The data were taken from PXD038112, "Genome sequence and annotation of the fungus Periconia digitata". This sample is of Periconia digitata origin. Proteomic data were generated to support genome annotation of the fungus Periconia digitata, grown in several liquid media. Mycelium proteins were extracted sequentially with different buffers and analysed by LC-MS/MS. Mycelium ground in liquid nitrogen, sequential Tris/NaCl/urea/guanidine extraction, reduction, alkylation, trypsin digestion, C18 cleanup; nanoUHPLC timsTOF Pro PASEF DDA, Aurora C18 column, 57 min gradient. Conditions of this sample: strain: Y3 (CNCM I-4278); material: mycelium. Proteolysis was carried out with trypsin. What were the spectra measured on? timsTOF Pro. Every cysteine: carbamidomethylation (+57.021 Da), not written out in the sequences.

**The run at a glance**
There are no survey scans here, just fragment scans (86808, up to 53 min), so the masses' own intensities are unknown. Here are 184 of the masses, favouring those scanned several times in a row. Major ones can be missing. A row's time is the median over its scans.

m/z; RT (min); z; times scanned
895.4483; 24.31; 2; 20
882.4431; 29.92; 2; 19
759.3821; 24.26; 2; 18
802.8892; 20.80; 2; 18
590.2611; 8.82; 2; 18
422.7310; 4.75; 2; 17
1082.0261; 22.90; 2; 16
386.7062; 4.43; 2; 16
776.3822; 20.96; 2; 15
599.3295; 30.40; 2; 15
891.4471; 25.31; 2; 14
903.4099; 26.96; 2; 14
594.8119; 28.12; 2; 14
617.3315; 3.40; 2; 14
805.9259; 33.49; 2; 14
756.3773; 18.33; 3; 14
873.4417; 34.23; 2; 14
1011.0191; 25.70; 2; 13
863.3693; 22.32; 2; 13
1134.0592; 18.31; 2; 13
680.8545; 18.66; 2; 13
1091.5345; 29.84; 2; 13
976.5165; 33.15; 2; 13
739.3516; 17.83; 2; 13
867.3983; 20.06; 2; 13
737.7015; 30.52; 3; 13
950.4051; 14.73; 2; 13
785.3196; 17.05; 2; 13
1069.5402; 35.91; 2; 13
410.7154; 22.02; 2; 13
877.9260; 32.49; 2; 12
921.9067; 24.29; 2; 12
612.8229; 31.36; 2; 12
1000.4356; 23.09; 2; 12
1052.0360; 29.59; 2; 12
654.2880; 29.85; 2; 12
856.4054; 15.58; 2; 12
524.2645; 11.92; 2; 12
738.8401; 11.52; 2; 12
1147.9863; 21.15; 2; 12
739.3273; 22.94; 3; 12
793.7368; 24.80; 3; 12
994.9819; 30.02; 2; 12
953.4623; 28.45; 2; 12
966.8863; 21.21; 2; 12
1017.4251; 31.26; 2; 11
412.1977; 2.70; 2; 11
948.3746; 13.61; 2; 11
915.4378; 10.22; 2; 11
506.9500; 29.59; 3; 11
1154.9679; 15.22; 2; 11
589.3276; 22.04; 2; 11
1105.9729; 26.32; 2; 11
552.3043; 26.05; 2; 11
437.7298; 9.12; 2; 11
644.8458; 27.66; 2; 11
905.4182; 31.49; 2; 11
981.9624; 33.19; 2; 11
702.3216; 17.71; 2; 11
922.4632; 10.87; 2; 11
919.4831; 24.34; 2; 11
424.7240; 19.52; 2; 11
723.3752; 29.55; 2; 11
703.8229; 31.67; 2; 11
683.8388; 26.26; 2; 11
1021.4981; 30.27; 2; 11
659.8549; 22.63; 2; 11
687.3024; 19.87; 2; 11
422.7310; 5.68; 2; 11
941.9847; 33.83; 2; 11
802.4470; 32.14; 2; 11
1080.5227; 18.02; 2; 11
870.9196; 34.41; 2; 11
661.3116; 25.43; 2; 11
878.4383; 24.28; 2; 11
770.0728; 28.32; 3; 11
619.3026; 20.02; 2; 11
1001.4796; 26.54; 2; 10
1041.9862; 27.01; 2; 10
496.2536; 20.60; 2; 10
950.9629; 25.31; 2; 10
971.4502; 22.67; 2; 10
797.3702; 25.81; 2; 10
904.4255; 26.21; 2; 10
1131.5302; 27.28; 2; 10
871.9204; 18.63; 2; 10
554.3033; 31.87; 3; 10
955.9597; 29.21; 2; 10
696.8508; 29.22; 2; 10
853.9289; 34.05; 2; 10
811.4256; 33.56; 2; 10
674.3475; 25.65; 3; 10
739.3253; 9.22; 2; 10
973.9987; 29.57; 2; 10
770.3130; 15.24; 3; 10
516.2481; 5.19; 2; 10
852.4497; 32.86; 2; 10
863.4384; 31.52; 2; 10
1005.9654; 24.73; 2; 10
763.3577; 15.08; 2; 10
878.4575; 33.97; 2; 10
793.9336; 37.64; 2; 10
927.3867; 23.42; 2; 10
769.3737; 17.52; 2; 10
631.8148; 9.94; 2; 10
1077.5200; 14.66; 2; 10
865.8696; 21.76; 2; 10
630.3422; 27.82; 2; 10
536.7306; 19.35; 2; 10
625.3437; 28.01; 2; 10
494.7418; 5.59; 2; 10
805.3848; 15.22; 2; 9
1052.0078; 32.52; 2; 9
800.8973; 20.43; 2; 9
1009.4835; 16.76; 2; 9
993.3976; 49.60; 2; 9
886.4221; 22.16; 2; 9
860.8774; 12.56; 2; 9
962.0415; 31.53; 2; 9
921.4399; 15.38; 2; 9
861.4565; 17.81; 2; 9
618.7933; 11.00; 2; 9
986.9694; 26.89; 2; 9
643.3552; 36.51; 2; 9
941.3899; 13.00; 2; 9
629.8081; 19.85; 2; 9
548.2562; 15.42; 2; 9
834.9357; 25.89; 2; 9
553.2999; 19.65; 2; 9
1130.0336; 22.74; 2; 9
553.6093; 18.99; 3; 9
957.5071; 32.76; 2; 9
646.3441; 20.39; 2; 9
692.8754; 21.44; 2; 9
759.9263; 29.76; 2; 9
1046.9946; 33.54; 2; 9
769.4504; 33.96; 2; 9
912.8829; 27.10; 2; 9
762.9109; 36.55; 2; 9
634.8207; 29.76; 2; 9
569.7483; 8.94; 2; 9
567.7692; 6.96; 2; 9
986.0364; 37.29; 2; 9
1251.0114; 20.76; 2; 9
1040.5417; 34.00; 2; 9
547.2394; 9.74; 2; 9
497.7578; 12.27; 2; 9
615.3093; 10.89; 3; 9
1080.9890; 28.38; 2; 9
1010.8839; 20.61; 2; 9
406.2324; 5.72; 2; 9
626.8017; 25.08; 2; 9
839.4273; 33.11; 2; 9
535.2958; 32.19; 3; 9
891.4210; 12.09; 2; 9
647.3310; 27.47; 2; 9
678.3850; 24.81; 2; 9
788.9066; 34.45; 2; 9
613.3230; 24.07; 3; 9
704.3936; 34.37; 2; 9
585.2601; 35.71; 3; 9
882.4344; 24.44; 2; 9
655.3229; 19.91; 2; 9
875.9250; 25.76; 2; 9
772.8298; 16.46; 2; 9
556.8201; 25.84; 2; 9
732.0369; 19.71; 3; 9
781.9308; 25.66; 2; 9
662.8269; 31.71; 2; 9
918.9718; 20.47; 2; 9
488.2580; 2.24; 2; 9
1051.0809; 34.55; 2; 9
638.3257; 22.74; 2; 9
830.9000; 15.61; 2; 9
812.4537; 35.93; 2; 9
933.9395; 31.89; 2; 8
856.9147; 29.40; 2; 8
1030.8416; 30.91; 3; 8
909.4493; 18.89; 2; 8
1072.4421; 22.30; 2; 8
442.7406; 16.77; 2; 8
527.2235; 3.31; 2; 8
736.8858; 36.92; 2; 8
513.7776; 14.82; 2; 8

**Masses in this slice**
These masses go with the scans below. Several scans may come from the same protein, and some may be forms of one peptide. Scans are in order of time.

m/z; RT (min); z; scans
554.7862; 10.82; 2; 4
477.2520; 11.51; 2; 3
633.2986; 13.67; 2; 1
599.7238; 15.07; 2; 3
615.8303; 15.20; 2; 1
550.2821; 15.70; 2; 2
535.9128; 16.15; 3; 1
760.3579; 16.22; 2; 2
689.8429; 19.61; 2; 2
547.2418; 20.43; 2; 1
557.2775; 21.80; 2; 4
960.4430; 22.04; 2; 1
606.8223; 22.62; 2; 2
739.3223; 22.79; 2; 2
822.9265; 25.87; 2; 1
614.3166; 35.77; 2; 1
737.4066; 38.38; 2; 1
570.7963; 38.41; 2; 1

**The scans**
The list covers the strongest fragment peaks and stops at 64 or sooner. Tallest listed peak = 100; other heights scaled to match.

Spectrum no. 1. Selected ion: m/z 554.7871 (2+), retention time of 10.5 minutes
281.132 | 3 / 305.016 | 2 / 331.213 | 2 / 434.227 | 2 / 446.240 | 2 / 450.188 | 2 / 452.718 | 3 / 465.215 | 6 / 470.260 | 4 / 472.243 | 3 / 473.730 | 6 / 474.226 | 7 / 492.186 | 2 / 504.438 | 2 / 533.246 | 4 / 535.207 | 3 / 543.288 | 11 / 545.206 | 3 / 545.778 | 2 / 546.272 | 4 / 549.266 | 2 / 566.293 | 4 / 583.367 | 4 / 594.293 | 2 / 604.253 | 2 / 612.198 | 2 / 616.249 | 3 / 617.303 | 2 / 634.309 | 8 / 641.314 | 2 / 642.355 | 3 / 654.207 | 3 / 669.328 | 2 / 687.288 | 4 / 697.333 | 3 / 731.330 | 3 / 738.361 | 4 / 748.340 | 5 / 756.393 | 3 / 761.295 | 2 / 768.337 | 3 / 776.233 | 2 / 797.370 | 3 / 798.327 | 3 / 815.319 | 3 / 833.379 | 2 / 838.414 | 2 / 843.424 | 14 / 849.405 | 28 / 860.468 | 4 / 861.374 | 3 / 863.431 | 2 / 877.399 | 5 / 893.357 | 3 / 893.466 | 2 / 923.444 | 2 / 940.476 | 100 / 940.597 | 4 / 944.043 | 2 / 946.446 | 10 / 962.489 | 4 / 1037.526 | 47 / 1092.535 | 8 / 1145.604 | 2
Best match: APPSNVAEAPR
Match probability: 0.99
Protein: DUF8035 domain-containing protein (PDIGIT_LOCUS14308, A0A9W4UUS5)
Labelled peaks:
| m/z | ion |
|---|---|
| 450.188 | b5-17 |
| 472.243 | y4 |
| 543.288 | y5 |
| 545.778 | precursor-18^2+ |
| 546.272 | precursor-17^2+ |
| 549.266 | b6-17 |
| 566.293 | b6 |
| 642.355 | y6 |
| 756.393 | y7 |
| 843.424 | y8 |
| 923.444 | y9-17 |
| 940.476 | y9 |
| 1037.526 | y10 |

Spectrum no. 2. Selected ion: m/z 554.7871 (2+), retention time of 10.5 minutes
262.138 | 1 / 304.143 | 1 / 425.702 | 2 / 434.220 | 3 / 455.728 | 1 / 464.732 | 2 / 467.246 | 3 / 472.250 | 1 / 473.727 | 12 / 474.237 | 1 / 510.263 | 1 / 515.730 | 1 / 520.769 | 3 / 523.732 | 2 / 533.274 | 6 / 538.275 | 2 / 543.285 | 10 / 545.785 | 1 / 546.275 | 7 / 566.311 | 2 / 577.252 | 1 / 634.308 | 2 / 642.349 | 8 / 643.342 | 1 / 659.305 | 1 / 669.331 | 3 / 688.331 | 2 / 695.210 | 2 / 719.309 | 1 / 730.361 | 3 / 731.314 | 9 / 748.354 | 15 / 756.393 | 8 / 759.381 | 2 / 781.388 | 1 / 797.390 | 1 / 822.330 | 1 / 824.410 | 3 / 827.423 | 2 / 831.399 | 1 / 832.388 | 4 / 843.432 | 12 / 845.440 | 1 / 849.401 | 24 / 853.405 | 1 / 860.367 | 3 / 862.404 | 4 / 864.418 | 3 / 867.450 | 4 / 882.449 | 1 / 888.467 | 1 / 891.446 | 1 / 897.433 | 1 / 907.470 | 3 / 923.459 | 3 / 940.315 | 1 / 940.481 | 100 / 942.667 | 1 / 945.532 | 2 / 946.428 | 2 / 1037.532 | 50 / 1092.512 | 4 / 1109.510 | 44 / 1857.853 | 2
The same precursor as scan 1 and at about the same time. Shared peaks include that scan's y4, y5, y6, y7, y8, y9 and y10.
Best match: APPSNVAEAPR
Match probability: 0.99
Protein: DUF8035 domain-containing protein (PDIGIT_LOCUS14308, A0A9W4UUS5)
Labelled peaks:
| m/z | ion |
|---|---|
| 472.250 | y4 |
| 510.263 | y10-18^2+ |
| 543.285 | y5 |
| 545.785 | precursor-18^2+ |
| 546.275 | precursor-17^2+ |
| 642.349 | y6 |
| 748.354 | b8-18 |
| 756.393 | y7 |
| 843.432 | y8 |
| 923.459 | y9-17 |
| 940.481 | y9 |
| 1037.532 | y10 |

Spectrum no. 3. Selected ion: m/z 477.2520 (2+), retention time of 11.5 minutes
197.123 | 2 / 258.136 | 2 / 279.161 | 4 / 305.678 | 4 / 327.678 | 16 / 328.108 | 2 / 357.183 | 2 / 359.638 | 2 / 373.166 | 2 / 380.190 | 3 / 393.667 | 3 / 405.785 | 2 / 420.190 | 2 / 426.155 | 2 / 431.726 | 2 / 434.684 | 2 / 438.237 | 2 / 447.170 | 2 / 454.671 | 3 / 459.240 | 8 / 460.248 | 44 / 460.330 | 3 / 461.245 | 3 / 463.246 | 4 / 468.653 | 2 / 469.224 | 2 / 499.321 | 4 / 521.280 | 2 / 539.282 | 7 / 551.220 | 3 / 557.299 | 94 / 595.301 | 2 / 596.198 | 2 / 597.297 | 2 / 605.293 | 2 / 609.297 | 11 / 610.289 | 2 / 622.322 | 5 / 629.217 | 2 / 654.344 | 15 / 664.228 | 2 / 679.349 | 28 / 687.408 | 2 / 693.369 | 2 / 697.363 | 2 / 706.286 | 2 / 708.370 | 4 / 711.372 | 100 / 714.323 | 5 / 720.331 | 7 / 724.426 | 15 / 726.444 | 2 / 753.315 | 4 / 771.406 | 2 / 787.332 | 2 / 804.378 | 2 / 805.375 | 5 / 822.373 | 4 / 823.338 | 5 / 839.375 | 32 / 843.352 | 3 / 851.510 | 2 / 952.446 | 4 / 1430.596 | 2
Best match: ELGPPPSTR
Match probability: 0.98
Protein: DUF8035 domain-containing protein (PDIGIT_LOCUS14308, A0A9W4UUS5)
Labelled peaks:
| m/z | ion |
|---|---|
| 327.678 | y6^2+ |
| 460.248 | y4 |
| 539.282 | y5-18 |
| 557.299 | y5 |
| 654.344 | y6 |
| 693.369 | y7-18 |
| 711.372 | y7 |

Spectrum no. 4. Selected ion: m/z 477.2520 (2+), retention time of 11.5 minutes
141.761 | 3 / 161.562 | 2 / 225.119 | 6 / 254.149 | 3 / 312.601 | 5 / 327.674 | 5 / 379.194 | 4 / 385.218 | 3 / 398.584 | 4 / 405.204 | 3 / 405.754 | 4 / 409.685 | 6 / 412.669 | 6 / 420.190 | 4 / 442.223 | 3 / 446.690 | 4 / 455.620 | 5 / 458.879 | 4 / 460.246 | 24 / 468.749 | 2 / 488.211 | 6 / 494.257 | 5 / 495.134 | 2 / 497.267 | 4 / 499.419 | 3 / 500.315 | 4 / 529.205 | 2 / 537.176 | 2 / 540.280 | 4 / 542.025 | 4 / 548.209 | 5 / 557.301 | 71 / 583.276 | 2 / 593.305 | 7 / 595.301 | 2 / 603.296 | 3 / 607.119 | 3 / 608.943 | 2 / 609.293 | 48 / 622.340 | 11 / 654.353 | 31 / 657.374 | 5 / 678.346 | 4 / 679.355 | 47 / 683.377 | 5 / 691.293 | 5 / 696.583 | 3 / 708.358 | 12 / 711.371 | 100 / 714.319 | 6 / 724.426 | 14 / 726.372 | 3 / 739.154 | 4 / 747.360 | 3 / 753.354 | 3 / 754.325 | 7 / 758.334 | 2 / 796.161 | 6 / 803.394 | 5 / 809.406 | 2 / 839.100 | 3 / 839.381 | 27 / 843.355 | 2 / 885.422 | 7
Same precursor as scan 3 and at about the same time. Shared peaks include scan 3's y4, y5, y6, y6^2+ and y7.
Best match: ELGPPPSTR
Match probability: 0.99
Protein: DUF8035 domain-containing protein (PDIGIT_LOCUS14308, A0A9W4UUS5)
Labelled peaks:
| m/z | ion |
|---|---|
| 225.119 | b2-18 |
| 327.674 | y6^2+ |
| 379.194 | b4-18 |
| 460.246 | y4 |
| 494.257 | b5 |
| 540.280 | y5-17 |
| 557.301 | y5 |
| 654.353 | y6 |
| 678.346 | b7 |
| 711.371 | y7 |

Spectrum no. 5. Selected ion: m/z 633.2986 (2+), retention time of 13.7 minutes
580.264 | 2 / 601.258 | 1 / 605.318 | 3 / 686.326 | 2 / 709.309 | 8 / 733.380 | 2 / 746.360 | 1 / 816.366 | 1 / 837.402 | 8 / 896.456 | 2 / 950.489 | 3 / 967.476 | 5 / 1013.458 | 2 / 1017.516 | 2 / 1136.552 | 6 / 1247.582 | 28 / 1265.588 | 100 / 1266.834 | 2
Best match: EGELKEEFER
Match probability: 0.99
Protein: Uncharacterized protein (PDIGIT_LOCUS14761, A0A9W4UUU9)
Labelled peaks:
| m/z | ion |
|---|---|
| 580.264 | y4 |
| 686.326 | b6 |
| 709.309 | y5 |
| 837.402 | y6 |
| 950.489 | y7 |
| 1136.552 | y9 |
| 1265.588 | precursor |

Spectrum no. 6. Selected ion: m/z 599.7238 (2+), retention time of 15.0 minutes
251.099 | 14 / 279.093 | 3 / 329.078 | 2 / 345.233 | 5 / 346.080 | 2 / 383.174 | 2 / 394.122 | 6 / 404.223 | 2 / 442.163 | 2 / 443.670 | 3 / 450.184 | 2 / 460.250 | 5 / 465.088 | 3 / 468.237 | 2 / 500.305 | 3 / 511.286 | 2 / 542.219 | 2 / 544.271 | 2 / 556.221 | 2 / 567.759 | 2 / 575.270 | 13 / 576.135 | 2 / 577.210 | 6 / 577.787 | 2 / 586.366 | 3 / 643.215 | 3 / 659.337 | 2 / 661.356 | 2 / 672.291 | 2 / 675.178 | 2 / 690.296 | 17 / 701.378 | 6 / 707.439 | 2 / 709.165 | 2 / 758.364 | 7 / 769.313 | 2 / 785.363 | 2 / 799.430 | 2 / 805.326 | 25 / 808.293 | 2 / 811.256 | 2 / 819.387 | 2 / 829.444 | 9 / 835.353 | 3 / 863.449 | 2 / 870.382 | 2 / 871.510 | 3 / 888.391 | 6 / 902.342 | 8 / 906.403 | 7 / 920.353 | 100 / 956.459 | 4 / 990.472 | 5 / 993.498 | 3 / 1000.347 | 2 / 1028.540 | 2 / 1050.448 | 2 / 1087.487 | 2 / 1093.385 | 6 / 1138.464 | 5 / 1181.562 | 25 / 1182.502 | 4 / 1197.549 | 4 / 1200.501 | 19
Best match: DYDDDDDIGR
Match probability: 0.99
Protein: DUF8035 domain-containing protein (PDIGIT_LOCUS14308, A0A9W4UUS5)
Labelled peaks:
| m/z | ion |
|---|---|
| 251.099 | a2 |
| 279.093 | b2 |
| 394.122 | b3 |
| 460.250 | y4 |
| 542.219 | y9^2+ |
| 575.270 | y5 |
| 672.291 | y6-18 |
| 690.296 | y6 |
| 805.326 | y7 |
| 902.342 | y8-18 |
| 920.353 | y8 |

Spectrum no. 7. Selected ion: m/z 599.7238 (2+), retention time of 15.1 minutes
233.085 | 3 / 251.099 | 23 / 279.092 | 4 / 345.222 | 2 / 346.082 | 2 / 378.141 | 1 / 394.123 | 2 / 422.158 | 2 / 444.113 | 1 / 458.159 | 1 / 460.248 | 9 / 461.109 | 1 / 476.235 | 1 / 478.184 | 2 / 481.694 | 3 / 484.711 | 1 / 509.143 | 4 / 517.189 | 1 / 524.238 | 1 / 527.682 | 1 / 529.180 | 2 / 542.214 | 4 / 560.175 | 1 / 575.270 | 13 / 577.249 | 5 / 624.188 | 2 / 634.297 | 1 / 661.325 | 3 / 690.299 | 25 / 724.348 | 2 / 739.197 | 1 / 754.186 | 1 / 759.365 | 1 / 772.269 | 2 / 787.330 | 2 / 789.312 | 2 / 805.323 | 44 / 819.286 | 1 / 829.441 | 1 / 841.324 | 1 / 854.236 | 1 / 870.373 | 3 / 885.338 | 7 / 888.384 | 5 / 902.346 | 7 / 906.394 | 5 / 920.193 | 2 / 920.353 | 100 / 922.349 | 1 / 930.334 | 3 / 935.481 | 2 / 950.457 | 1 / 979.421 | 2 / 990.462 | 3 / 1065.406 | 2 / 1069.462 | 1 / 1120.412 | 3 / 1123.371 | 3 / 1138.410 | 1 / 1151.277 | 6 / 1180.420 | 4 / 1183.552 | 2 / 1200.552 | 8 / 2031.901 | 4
Same precursor as scan 6 and at about the same time. The peaks in common include that scan's b2, b3, y4, y5, y6, y7, y8 and y9^2+.
Best match: DYDDDDDIGR
Match probability: 0.99
Protein: DUF8035 domain-containing protein (PDIGIT_LOCUS14308, A0A9W4UUS5)
Labelled peaks:
| m/z | ion |
|---|---|
| 251.099 | a2 |
| 279.092 | b2 |
| 345.222 | y3 |
| 394.123 | b3 |
| 460.248 | y4 |
| 461.109 | int DDDD |
| 509.143 | b4 |
| 542.214 | y9^2+ |
| 575.270 | y5 |
| 624.188 | b5 |
| 690.299 | y6 |
| 739.197 | b6 |
| 787.330 | y7-18 |
| 805.323 | y7 |
| 854.236 | b7 |
| 902.346 | y8-18 |
| 920.353 | y8 |
| 1065.406 | y9-18 |

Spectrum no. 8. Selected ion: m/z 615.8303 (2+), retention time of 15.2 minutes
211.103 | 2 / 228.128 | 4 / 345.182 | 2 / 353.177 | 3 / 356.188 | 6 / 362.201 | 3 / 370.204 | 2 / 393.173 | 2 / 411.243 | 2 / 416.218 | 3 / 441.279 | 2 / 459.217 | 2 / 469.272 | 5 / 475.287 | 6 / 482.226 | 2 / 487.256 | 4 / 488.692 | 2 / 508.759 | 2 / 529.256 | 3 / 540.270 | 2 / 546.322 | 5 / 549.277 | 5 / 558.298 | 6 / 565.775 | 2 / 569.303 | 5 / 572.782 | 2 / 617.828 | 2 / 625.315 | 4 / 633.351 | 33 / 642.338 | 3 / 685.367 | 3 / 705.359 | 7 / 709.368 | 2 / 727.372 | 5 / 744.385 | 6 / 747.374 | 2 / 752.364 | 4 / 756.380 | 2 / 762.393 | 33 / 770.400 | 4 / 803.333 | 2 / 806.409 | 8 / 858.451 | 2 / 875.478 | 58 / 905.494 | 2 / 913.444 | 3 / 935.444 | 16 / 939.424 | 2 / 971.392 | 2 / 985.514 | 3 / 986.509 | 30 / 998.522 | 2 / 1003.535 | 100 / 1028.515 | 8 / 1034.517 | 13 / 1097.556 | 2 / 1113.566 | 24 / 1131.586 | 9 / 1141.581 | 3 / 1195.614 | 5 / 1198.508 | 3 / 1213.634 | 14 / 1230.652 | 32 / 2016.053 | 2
Best match: VQQLESAIQSK
Match probability: 0.99
Protein: Uncharacterized protein (PDIGIT_LOCUS14761, A0A9W4UUU9)
Labelled peaks:
| m/z | ion |
|---|---|
| 211.103 | b2-17 |
| 228.128 | b2 |
| 356.188 | b3 |
| 362.201 | y3 |
| 370.204 | int QQL |
| 441.279 | a4 |
| 469.272 | b4 |
| 475.287 | y4 |
| 546.322 | y5 |
| 633.351 | y6 |
| 744.385 | y7-18 |
| 756.380 | b7 |
| 762.393 | y7 |
| 858.451 | y8-17 |
| 875.478 | y8 |
| 985.514 | y9-18 |
| 986.509 | y9-17 |
| 1003.535 | y9 |
| 1113.566 | y10-18 |
| 1131.586 | y10 |
| 1230.652 | precursor |

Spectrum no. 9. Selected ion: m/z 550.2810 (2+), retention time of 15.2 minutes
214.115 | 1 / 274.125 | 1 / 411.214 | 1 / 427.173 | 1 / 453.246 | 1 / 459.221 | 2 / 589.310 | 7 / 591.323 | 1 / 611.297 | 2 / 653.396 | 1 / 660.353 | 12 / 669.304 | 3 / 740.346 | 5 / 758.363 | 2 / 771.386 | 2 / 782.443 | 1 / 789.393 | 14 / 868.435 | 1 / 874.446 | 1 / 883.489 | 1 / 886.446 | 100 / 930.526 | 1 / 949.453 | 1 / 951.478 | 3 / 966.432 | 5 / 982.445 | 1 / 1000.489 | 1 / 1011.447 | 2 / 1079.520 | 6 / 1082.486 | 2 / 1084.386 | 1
Best match: VNPEALEEAK
Match probability: 0.99
Protein: DUF8035 domain-containing protein (PDIGIT_LOCUS14308, A0A9W4UUS5)
Labelled peaks:
| m/z | ion |
|---|---|
| 214.115 | b2 |
| 589.310 | y5 |
| 660.353 | y6 |
| 669.304 | int PEALEE |
| 771.386 | y7-18 |
| 789.393 | y7 |
| 868.435 | y8-18 |
| 886.446 | y8 |
| 1000.489 | y9 |

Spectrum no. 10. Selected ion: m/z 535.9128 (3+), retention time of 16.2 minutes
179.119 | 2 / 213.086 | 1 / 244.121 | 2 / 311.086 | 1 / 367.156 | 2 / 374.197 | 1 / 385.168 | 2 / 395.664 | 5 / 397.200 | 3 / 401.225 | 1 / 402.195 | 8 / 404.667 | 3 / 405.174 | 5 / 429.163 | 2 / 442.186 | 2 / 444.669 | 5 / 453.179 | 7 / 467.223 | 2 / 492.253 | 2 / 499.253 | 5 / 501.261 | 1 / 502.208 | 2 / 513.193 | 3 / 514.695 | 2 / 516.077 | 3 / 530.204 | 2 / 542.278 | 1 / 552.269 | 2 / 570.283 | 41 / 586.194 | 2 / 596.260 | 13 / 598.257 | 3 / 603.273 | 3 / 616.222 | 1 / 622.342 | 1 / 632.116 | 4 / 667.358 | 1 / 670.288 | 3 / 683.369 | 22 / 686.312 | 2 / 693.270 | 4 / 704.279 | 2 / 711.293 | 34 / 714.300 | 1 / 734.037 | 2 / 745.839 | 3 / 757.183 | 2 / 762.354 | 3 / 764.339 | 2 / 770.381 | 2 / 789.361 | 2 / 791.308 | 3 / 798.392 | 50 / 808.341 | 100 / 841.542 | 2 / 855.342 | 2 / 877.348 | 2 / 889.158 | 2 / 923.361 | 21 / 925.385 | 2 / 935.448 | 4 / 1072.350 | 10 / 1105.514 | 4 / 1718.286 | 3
Best match: KDSAPALDPDEEYR
Match probability: 0.99
Protein: DUF8035 domain-containing protein (PDIGIT_LOCUS14308, A0A9W4UUS5)
Labelled peaks:
| m/z | ion |
|---|---|
| 213.086 | int DP |
| 385.168 | b4-17 |
| 395.664 | y6-18^2+ |
| 402.195 | b4 |
| 404.667 | y6^2+ |
| 453.179 | y7-18^2+ |
| 467.223 | y3 |
| 499.253 | b5 |
| 552.269 | b6-18 |
| 570.283 | b6 |
| 596.260 | y4 |
| 683.369 | b7 |
| 693.270 | y5-18 |
| 711.293 | y5 |
| 791.308 | y6-17 |
| 798.392 | b8 |
| 808.341 | y6 |
| 923.361 | y7 |

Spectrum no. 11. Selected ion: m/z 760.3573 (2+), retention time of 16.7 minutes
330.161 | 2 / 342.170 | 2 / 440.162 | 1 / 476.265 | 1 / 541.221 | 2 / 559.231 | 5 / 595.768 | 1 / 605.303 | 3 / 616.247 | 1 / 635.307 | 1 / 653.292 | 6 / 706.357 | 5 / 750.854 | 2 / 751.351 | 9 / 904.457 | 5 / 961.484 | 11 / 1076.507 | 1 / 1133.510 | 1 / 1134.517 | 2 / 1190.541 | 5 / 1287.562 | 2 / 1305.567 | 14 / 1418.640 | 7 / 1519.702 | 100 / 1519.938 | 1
Best match: TLDGGDGPTTEESLK
Match probability: 0.99
Protein: Uncharacterized protein (PDIGIT_LOCUS14761, A0A9W4UUU9)
Labelled peaks:
| m/z | ion |
|---|---|
| 330.161 | b3 |
| 476.265 | y4 |
| 541.221 | b6-18 |
| 559.231 | b6 |
| 595.768 | y12^2+ |
| 605.303 | y5 |
| 616.247 | b7 |
| 653.292 | y13^2+ |
| 706.357 | y6 |
| 751.351 | precursor-18^2+ |
| 904.457 | y8 |
| 961.484 | y9 |
| 1076.507 | y10 |
| 1133.510 | y11 |
| 1190.541 | y12 |
| 1287.562 | y13-18 |
| 1305.567 | y13 |
| 1418.640 | y14 |
| 1519.702 | precursor |

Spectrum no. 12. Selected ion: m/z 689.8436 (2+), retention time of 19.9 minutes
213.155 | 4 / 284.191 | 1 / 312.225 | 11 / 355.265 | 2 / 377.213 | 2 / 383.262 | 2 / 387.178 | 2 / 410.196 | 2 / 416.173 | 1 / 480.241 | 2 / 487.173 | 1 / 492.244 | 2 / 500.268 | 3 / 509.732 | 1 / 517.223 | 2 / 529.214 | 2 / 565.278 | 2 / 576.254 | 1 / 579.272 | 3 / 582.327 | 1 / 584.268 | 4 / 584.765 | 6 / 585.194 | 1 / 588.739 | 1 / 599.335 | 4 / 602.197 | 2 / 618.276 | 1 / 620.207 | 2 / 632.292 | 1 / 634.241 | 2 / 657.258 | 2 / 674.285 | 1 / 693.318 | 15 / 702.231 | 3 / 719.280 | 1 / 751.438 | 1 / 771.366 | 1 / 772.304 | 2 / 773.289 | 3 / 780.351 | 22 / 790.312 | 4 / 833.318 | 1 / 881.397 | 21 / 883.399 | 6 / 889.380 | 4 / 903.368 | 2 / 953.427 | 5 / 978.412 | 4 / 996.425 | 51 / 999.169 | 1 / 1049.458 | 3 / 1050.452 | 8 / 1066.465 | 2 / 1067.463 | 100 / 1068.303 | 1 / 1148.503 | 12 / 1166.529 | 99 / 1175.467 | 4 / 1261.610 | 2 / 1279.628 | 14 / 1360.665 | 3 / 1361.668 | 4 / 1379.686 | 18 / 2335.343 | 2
Best match: VLVWDCKAIM(+15.99)Q
Match probability: 0.60
Runners-up: anything else, 0.40
Protein: Peroxin-7 (PDIGIT_LOCUS8089, A0A9W4XK86), if the peptide is right
Labelled peaks:
| m/z | ion |
|---|---|
| 312.225 | b3 |
| 881.397 | y7 |
| 1049.458 | y8-18 |
| 1050.452 | y8-17 |
| 1067.463 | y8 |
| 1148.503 | y9-18 |
| 1166.529 | y9 |
| 1261.610 | y10-18 |
| 1279.628 | y10 |

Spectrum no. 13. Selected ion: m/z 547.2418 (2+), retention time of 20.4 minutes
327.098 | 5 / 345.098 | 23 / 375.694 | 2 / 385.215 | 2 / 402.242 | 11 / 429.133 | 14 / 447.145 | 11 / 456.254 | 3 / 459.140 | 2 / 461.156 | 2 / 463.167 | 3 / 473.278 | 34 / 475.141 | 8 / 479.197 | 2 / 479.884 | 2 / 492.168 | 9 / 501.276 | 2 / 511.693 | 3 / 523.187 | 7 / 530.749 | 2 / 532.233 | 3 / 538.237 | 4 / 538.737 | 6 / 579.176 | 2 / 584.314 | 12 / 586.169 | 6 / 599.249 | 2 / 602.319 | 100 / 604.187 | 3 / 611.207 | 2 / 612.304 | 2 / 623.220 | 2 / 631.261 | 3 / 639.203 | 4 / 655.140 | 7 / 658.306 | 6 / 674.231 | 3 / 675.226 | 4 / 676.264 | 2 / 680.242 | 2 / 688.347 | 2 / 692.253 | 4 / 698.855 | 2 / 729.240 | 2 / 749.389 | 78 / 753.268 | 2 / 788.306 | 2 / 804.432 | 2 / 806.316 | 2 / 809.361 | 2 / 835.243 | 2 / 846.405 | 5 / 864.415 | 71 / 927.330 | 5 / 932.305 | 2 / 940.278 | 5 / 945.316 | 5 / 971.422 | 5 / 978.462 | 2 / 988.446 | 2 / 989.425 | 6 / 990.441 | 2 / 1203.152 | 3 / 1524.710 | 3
Best match: DNDFEALNR
Match probability: 0.99
Protein: Uncharacterized protein (PDIGIT_LOCUS14761, A0A9W4UUU9)
Labelled peaks:
| m/z | ion |
|---|---|
| 345.098 | b3 |
| 385.215 | y3-17 |
| 402.242 | y3 |
| 456.254 | y4-17 |
| 473.278 | y4 |
| 475.141 | b4-17 |
| 492.168 | b4 |
| 538.237 | precursor-18^2+ |
| 538.737 | precursor-17^2+ |
| 584.314 | y5-18 |
| 602.319 | y5 |
| 604.187 | b5-17 |
| 674.231 | b6-18 |
| 675.226 | b6-17 |
| 692.253 | b6 |
| 749.389 | y6 |
| 788.306 | b7-17 |
| 846.405 | y7-18 |
| 864.415 | y7 |
| 978.462 | y8 |

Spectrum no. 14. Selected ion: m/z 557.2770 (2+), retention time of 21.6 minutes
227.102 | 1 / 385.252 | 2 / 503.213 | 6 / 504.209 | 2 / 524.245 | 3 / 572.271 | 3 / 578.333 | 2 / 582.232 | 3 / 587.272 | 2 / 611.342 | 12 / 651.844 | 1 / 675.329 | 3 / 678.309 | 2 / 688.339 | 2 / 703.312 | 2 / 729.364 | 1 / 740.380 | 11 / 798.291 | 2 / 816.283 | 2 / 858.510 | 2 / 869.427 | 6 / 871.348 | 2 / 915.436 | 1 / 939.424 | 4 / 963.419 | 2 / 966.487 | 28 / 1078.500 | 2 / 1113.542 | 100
Best match: FPEEPEPIR
Match probability: 0.99
Protein: DUF8035 domain-containing protein (PDIGIT_LOCUS14308, A0A9W4UUS5)
Labelled peaks:
| m/z | ion |
|---|---|
| 385.252 | y3 |
| 503.213 | b4 |
| 582.232 | int PEEPE |
| 611.342 | y5 |
| 740.380 | y6 |
| 869.427 | y7 |
| 939.424 | b8 |
| 966.487 | y8 |
| 1113.542 | precursor |

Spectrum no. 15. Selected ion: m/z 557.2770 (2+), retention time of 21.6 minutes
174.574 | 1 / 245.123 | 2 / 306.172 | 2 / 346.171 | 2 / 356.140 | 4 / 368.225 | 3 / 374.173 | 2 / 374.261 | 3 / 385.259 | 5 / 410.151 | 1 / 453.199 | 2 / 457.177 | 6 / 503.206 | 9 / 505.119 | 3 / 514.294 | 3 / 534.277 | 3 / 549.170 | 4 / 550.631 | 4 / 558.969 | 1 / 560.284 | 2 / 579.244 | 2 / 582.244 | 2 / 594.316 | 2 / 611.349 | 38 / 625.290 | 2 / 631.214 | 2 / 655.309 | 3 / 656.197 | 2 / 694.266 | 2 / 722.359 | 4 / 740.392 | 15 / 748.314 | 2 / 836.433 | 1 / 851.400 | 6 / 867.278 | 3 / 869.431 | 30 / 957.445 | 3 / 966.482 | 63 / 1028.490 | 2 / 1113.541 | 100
The same precursor as scan 14 and at about the same time. Shared peaks include scan 14's b4, y3, y5, y6, y7 and y8.
Best match: FPEEPEPIR
Match probability: 0.99
Protein: DUF8035 domain-containing protein (PDIGIT_LOCUS14308, A0A9W4UUS5)
Labelled peaks:
| m/z | ion |
|---|---|
| 346.171 | a3 |
| 368.225 | y3-17 |
| 374.173 | b3 |
| 385.259 | y3 |
| 453.199 | int PEEP |
| 503.206 | b4 |
| 514.294 | y4 |
| 594.316 | y5-17 |
| 611.349 | y5 |
| 740.392 | y6 |
| 869.431 | y7 |
| 966.482 | y8 |

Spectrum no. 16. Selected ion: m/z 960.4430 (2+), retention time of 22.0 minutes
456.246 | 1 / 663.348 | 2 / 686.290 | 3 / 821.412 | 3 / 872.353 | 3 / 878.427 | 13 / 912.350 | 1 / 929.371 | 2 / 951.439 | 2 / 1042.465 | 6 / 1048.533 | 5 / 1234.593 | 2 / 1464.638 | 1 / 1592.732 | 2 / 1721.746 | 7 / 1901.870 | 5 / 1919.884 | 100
Best match: VVEQDDGEGIGGTTTQWK
Match probability: 0.99
Protein: Uncharacterized protein (PDIGIT_LOCUS14761, A0A9W4UUU9)
Labelled peaks:
| m/z | ion |
|---|---|
| 456.246 | b4 |
| 663.348 | y5 |
| 686.290 | b6 |
| 821.412 | y7 |
| 872.353 | b8 |
| 878.427 | y8 |
| 912.350 | b9-17 |
| 929.371 | b9 |
| 951.439 | precursor-18^2+ |
| 1042.465 | b10 |
| 1048.533 | y10 |
| 1234.593 | y12 |
| 1464.638 | y14 |
| 1592.732 | y15 |
| 1721.746 | y16 |
| 1919.884 | precursor |

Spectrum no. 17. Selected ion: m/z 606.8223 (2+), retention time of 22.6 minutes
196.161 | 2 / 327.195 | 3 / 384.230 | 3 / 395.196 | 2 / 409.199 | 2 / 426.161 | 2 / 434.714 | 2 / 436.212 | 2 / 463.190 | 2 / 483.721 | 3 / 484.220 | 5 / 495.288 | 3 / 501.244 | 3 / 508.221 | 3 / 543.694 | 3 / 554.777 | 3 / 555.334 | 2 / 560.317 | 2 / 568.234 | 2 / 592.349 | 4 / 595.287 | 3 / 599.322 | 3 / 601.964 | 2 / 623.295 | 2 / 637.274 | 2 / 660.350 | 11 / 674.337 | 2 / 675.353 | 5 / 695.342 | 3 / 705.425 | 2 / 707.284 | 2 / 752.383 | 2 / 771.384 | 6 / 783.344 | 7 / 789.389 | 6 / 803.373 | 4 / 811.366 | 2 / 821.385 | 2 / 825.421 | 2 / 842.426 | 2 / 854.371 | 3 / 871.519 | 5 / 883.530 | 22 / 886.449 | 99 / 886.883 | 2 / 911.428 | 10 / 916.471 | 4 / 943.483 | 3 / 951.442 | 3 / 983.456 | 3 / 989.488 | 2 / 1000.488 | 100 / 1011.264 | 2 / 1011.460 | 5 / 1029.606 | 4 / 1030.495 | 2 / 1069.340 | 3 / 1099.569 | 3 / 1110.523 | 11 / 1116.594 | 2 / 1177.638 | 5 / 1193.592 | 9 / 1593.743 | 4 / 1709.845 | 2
Compared with scan 9, this peptide measures about 113.08 Da heavier. The peaks in common include scan 9's y6, y7, y8 and y9. Shifted by that mass: scan 9's b2 to 327.195 (b3 here).
Best match: LVNPEALEEAK
Match probability: 0.99
Protein: DUF8035 domain-containing protein (PDIGIT_LOCUS14308, A0A9W4UUS5)
Labelled peaks:
| m/z | ion |
|---|---|
| 327.195 | b3 |
| 395.196 | y7^2+ |
| 434.714 | y8-18^2+ |
| 660.350 | y6 |
| 771.384 | y7-18 |
| 789.389 | y7 |
| 886.449 | y8 |
| 983.456 | y9-17 |
| 1000.488 | y9 |
| 1099.569 | y10 |

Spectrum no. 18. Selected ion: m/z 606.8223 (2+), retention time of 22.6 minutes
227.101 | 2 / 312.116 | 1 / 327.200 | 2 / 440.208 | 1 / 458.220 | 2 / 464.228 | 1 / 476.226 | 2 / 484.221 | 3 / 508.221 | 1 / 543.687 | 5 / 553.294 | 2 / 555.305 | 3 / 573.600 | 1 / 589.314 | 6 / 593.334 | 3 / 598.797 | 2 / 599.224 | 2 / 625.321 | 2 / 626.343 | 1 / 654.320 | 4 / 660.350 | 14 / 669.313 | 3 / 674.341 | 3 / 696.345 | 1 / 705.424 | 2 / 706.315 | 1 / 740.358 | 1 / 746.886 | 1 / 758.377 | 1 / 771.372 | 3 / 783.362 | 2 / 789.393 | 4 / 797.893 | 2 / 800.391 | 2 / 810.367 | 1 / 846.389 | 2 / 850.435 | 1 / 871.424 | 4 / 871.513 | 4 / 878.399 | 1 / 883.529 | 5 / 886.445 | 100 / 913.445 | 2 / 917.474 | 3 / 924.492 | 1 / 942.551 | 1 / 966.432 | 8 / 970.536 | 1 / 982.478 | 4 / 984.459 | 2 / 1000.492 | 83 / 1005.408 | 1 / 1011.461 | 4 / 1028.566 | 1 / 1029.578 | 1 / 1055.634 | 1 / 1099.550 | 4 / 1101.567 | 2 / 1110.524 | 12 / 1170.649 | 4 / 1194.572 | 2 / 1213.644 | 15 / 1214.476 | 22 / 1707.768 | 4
The same precursor as scan 17 and at about the same time. Shared peaks include that scan's b3, y6, y7, y8, y9 and y10.
Best match: LVNPEALEEAK
Match probability: 0.99
Protein: DUF8035 domain-containing protein (PDIGIT_LOCUS14308, A0A9W4UUS5)
Labelled peaks:
| m/z | ion |
|---|---|
| 227.101 | int PE |
| 327.200 | b3 |
| 440.208 | int VNPE |
| 458.220 | y4-18 |
| 476.226 | y4 |
| 553.294 | b5 |
| 589.314 | y5 |
| 660.350 | y6 |
| 789.393 | y7 |
| 886.445 | y8 |
| 982.478 | y9-18 |
| 1000.492 | y9 |
| 1099.550 | y10 |

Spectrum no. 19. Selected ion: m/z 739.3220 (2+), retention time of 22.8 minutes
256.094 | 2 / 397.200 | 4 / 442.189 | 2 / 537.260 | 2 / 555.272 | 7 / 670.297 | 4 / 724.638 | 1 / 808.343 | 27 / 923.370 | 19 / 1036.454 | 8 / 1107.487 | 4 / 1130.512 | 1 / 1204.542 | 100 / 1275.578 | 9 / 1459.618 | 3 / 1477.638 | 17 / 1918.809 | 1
Against scan 10, this peptide measures about 128.09 Da lighter. The peaks in common include scan 10's y6 and y7. Moved by the same mass: scan 10's b6 to 442.189 (b5 here), b7 to 555.272 (b6 here), b8 to 670.297 (b7 here).
Best match: DSAPALDPDEEYR
Match probability: 0.99
Protein: DUF8035 domain-containing protein (PDIGIT_LOCUS14308, A0A9W4UUS5)
Labelled peaks:
| m/z | ion |
|---|---|
| 256.094 | b3-18 |
| 442.189 | b5 |
| 537.260 | b6-18 |
| 555.272 | b6 |
| 670.297 | b7 |
| 808.343 | y6 |
| 923.370 | y7 |
| 1036.454 | y8 |
| 1107.487 | y9 |
| 1204.542 | y10 |
| 1275.578 | y11 |
| 1477.638 | precursor |

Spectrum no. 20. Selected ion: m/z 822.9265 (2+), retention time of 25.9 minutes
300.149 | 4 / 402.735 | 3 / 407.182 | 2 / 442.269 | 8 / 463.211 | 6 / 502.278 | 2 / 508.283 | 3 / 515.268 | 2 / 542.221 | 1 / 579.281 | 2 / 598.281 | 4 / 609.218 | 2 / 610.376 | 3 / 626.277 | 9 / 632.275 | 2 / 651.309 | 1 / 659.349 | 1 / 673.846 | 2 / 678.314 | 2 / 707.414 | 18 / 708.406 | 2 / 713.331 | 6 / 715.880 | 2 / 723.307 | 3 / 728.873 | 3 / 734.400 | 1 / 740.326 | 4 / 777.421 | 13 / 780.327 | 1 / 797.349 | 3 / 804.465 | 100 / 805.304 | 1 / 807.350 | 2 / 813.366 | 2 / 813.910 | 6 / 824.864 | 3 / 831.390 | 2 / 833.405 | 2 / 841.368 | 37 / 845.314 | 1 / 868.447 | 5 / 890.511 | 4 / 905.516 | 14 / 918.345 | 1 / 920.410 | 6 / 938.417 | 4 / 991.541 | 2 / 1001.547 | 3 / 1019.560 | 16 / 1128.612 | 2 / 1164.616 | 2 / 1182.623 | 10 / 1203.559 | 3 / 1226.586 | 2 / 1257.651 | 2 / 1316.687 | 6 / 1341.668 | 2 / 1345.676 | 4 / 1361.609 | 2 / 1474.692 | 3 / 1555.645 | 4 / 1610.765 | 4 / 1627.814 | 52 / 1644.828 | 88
Best match: GLEYYNTPPPAPAVR
Match probability: 0.90
Protein: Uncharacterized protein (PDIGIT_LOCUS14761, A0A9W4UUU9)
Labelled peaks:
| m/z | ion |
|---|---|
| 300.149 | b3 |
| 402.735 | y8^2+ |
| 442.269 | y4 |
| 463.211 | b4 |
| 542.221 | int YYNT |
| 598.281 | a5 |
| 626.277 | b5 |
| 707.414 | y7 |
| 723.307 | b6-17 |
| 728.873 | y13-18^2+ |
| 740.326 | b6 |
| 804.465 | y8 |
| 813.366 | a7 |
| 813.910 | precursor-18^2+ |
| 841.368 | b7 |
| 905.516 | y9 |
| 920.410 | b8-18 |
| 938.417 | b8 |
| 1001.547 | y10-18 |
| 1019.560 | y10 |
| 1164.616 | y11-18 |
| 1182.623 | y11 |
| 1203.559 | b11 |
| 1345.676 | y12 |
| 1474.692 | y13 |
| 1644.828 | precursor |

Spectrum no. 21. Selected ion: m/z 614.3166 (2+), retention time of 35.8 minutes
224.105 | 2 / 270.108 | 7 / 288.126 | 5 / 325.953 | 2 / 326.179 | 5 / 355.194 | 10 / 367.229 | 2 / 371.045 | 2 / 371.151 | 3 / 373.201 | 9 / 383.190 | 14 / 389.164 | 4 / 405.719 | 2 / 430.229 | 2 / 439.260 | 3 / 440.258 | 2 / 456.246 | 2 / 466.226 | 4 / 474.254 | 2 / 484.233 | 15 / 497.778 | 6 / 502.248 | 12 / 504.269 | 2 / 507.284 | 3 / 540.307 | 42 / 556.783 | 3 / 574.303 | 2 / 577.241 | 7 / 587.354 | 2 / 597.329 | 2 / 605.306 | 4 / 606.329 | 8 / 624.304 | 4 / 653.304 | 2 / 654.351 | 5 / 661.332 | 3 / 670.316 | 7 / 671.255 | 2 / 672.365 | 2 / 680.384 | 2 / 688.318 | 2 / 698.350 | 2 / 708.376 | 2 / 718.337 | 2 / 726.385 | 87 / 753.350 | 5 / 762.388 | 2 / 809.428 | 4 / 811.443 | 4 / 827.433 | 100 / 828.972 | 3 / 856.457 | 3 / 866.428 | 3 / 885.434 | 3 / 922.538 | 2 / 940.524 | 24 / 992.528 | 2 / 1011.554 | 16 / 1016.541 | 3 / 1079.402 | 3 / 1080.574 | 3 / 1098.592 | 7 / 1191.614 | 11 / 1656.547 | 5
Best match: unassigned

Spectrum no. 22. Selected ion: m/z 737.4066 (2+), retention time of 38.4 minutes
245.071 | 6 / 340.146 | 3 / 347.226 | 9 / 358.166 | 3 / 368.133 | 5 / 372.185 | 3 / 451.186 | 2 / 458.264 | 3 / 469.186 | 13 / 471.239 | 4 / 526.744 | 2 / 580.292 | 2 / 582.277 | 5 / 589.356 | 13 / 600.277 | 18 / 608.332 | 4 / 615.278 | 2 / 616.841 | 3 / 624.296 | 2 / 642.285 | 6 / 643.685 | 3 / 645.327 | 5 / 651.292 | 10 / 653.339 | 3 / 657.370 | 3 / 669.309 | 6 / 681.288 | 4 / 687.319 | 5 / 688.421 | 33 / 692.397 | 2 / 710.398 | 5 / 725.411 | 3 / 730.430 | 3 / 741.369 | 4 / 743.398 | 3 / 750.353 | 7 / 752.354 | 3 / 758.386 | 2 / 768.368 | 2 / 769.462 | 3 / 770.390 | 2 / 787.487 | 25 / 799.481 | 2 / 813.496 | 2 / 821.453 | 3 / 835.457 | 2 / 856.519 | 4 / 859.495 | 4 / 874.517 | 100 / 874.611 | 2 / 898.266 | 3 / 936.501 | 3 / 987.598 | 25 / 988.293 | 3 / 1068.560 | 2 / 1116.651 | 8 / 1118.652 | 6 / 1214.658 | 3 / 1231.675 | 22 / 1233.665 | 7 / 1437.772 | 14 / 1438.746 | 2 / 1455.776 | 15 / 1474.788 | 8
Best match: EIDELSVVLETVK
Match probability: 0.99
Protein: Uncharacterized protein (PDIGIT_LOCUS14761, A0A9W4UUU9)
Labelled peaks:
| m/z | ion |
|---|---|
| 340.146 | b3-18 |
| 347.226 | y3 |
| 358.166 | b3 |
| 458.264 | y4-18 |
| 469.186 | b4-18 |
| 582.277 | b5-18 |
| 589.356 | y5 |
| 600.277 | b5 |
| 669.309 | b6-18 |
| 687.319 | b6 |
| 688.421 | y6 |
| 768.368 | b7-18 |
| 787.487 | y7 |
| 856.519 | y8-18 |
| 874.517 | y8 |
| 987.598 | y9 |
| 1116.651 | y10 |
| 1214.658 | y11-17 |
| 1231.675 | y11 |

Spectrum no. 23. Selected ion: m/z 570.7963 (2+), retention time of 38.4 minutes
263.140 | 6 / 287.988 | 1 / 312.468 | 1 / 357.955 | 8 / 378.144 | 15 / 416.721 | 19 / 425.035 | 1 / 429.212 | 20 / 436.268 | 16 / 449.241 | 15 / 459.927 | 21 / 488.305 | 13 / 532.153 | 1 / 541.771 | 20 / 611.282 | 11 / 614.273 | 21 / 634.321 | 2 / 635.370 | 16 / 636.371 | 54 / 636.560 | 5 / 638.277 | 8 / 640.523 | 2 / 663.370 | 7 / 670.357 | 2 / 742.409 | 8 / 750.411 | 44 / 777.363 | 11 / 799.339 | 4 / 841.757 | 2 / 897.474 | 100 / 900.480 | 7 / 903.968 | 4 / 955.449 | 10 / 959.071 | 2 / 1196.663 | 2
Best match: no reliable match

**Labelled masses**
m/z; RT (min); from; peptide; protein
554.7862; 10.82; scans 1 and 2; APPSNVAEAPR; DUF8035 domain-containing protein (A0A9W4UUS5)
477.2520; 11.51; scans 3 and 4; ELGPPPSTR; DUF8035 domain-containing protein (A0A9W4UUS5)
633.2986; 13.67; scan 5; EGELKEEFER; Uncharacterized protein (A0A9W4UUU9)
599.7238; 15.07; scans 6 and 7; DYDDDDDIGR; DUF8035 domain-containing protein (A0A9W4UUS5)
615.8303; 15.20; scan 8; VQQLESAIQSK; Uncharacterized protein (A0A9W4UUU9)
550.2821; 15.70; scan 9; VNPEALEEAK; DUF8035 domain-containing protein (A0A9W4UUS5)
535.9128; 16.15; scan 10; KDSAPALDPDEEYR; DUF8035 domain-containing protein (A0A9W4UUS5)
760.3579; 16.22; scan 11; TLDGGDGPTTEESLK; Uncharacterized protein (A0A9W4UUU9)
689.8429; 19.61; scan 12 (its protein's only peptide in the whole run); VLVWDCKAIM(+15.99)Q (uncertain); Peroxin-7 (A0A9W4XK86), if the peptide is right (rests on one peptide)
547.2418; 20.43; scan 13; DNDFEALNR; Uncharacterized protein (A0A9W4UUU9)
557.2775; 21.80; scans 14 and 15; FPEEPEPIR; DUF8035 domain-containing protein (A0A9W4UUS5)
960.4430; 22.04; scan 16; VVEQDDGEGIGGTTTQWK; Uncharacterized protein (A0A9W4UUU9)
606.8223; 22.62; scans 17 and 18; LVNPEALEEAK; DUF8035 domain-containing protein (A0A9W4UUS5)
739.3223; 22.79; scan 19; DSAPALDPDEEYR; DUF8035 domain-containing protein (A0A9W4UUS5)
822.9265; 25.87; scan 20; GLEYYNTPPPAPAVR; Uncharacterized protein (A0A9W4UUU9)
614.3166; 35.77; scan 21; unknown; -
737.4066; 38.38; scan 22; EIDELSVVLETVK; Uncharacterized protein (A0A9W4UUU9)
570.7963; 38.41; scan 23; unknown; -

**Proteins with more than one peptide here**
- Scans 1, 2, 3, 4, 6, 7, 9, 10, 14, 15, 17, 18 and 19: 8 peptides of DUF8035 domain-containing protein (PDIGIT_LOCUS14308, A0A9W4UUS5). These scans cover residues 406-414, 755-768, 814-824, 882-890, 918-928 and 1004-1013 of its 1031 residues.
- Scans 5, 8, 11, 13, 16, 20 and 22: 7 peptides of Uncharacterized protein (PDIGIT_LOCUS14761, A0A9W4UUU9). These scans cover residues 696-715, 727-739, 883-897, 1240-1254, 1431-1440 and 1444-1461 of its 1533 residues.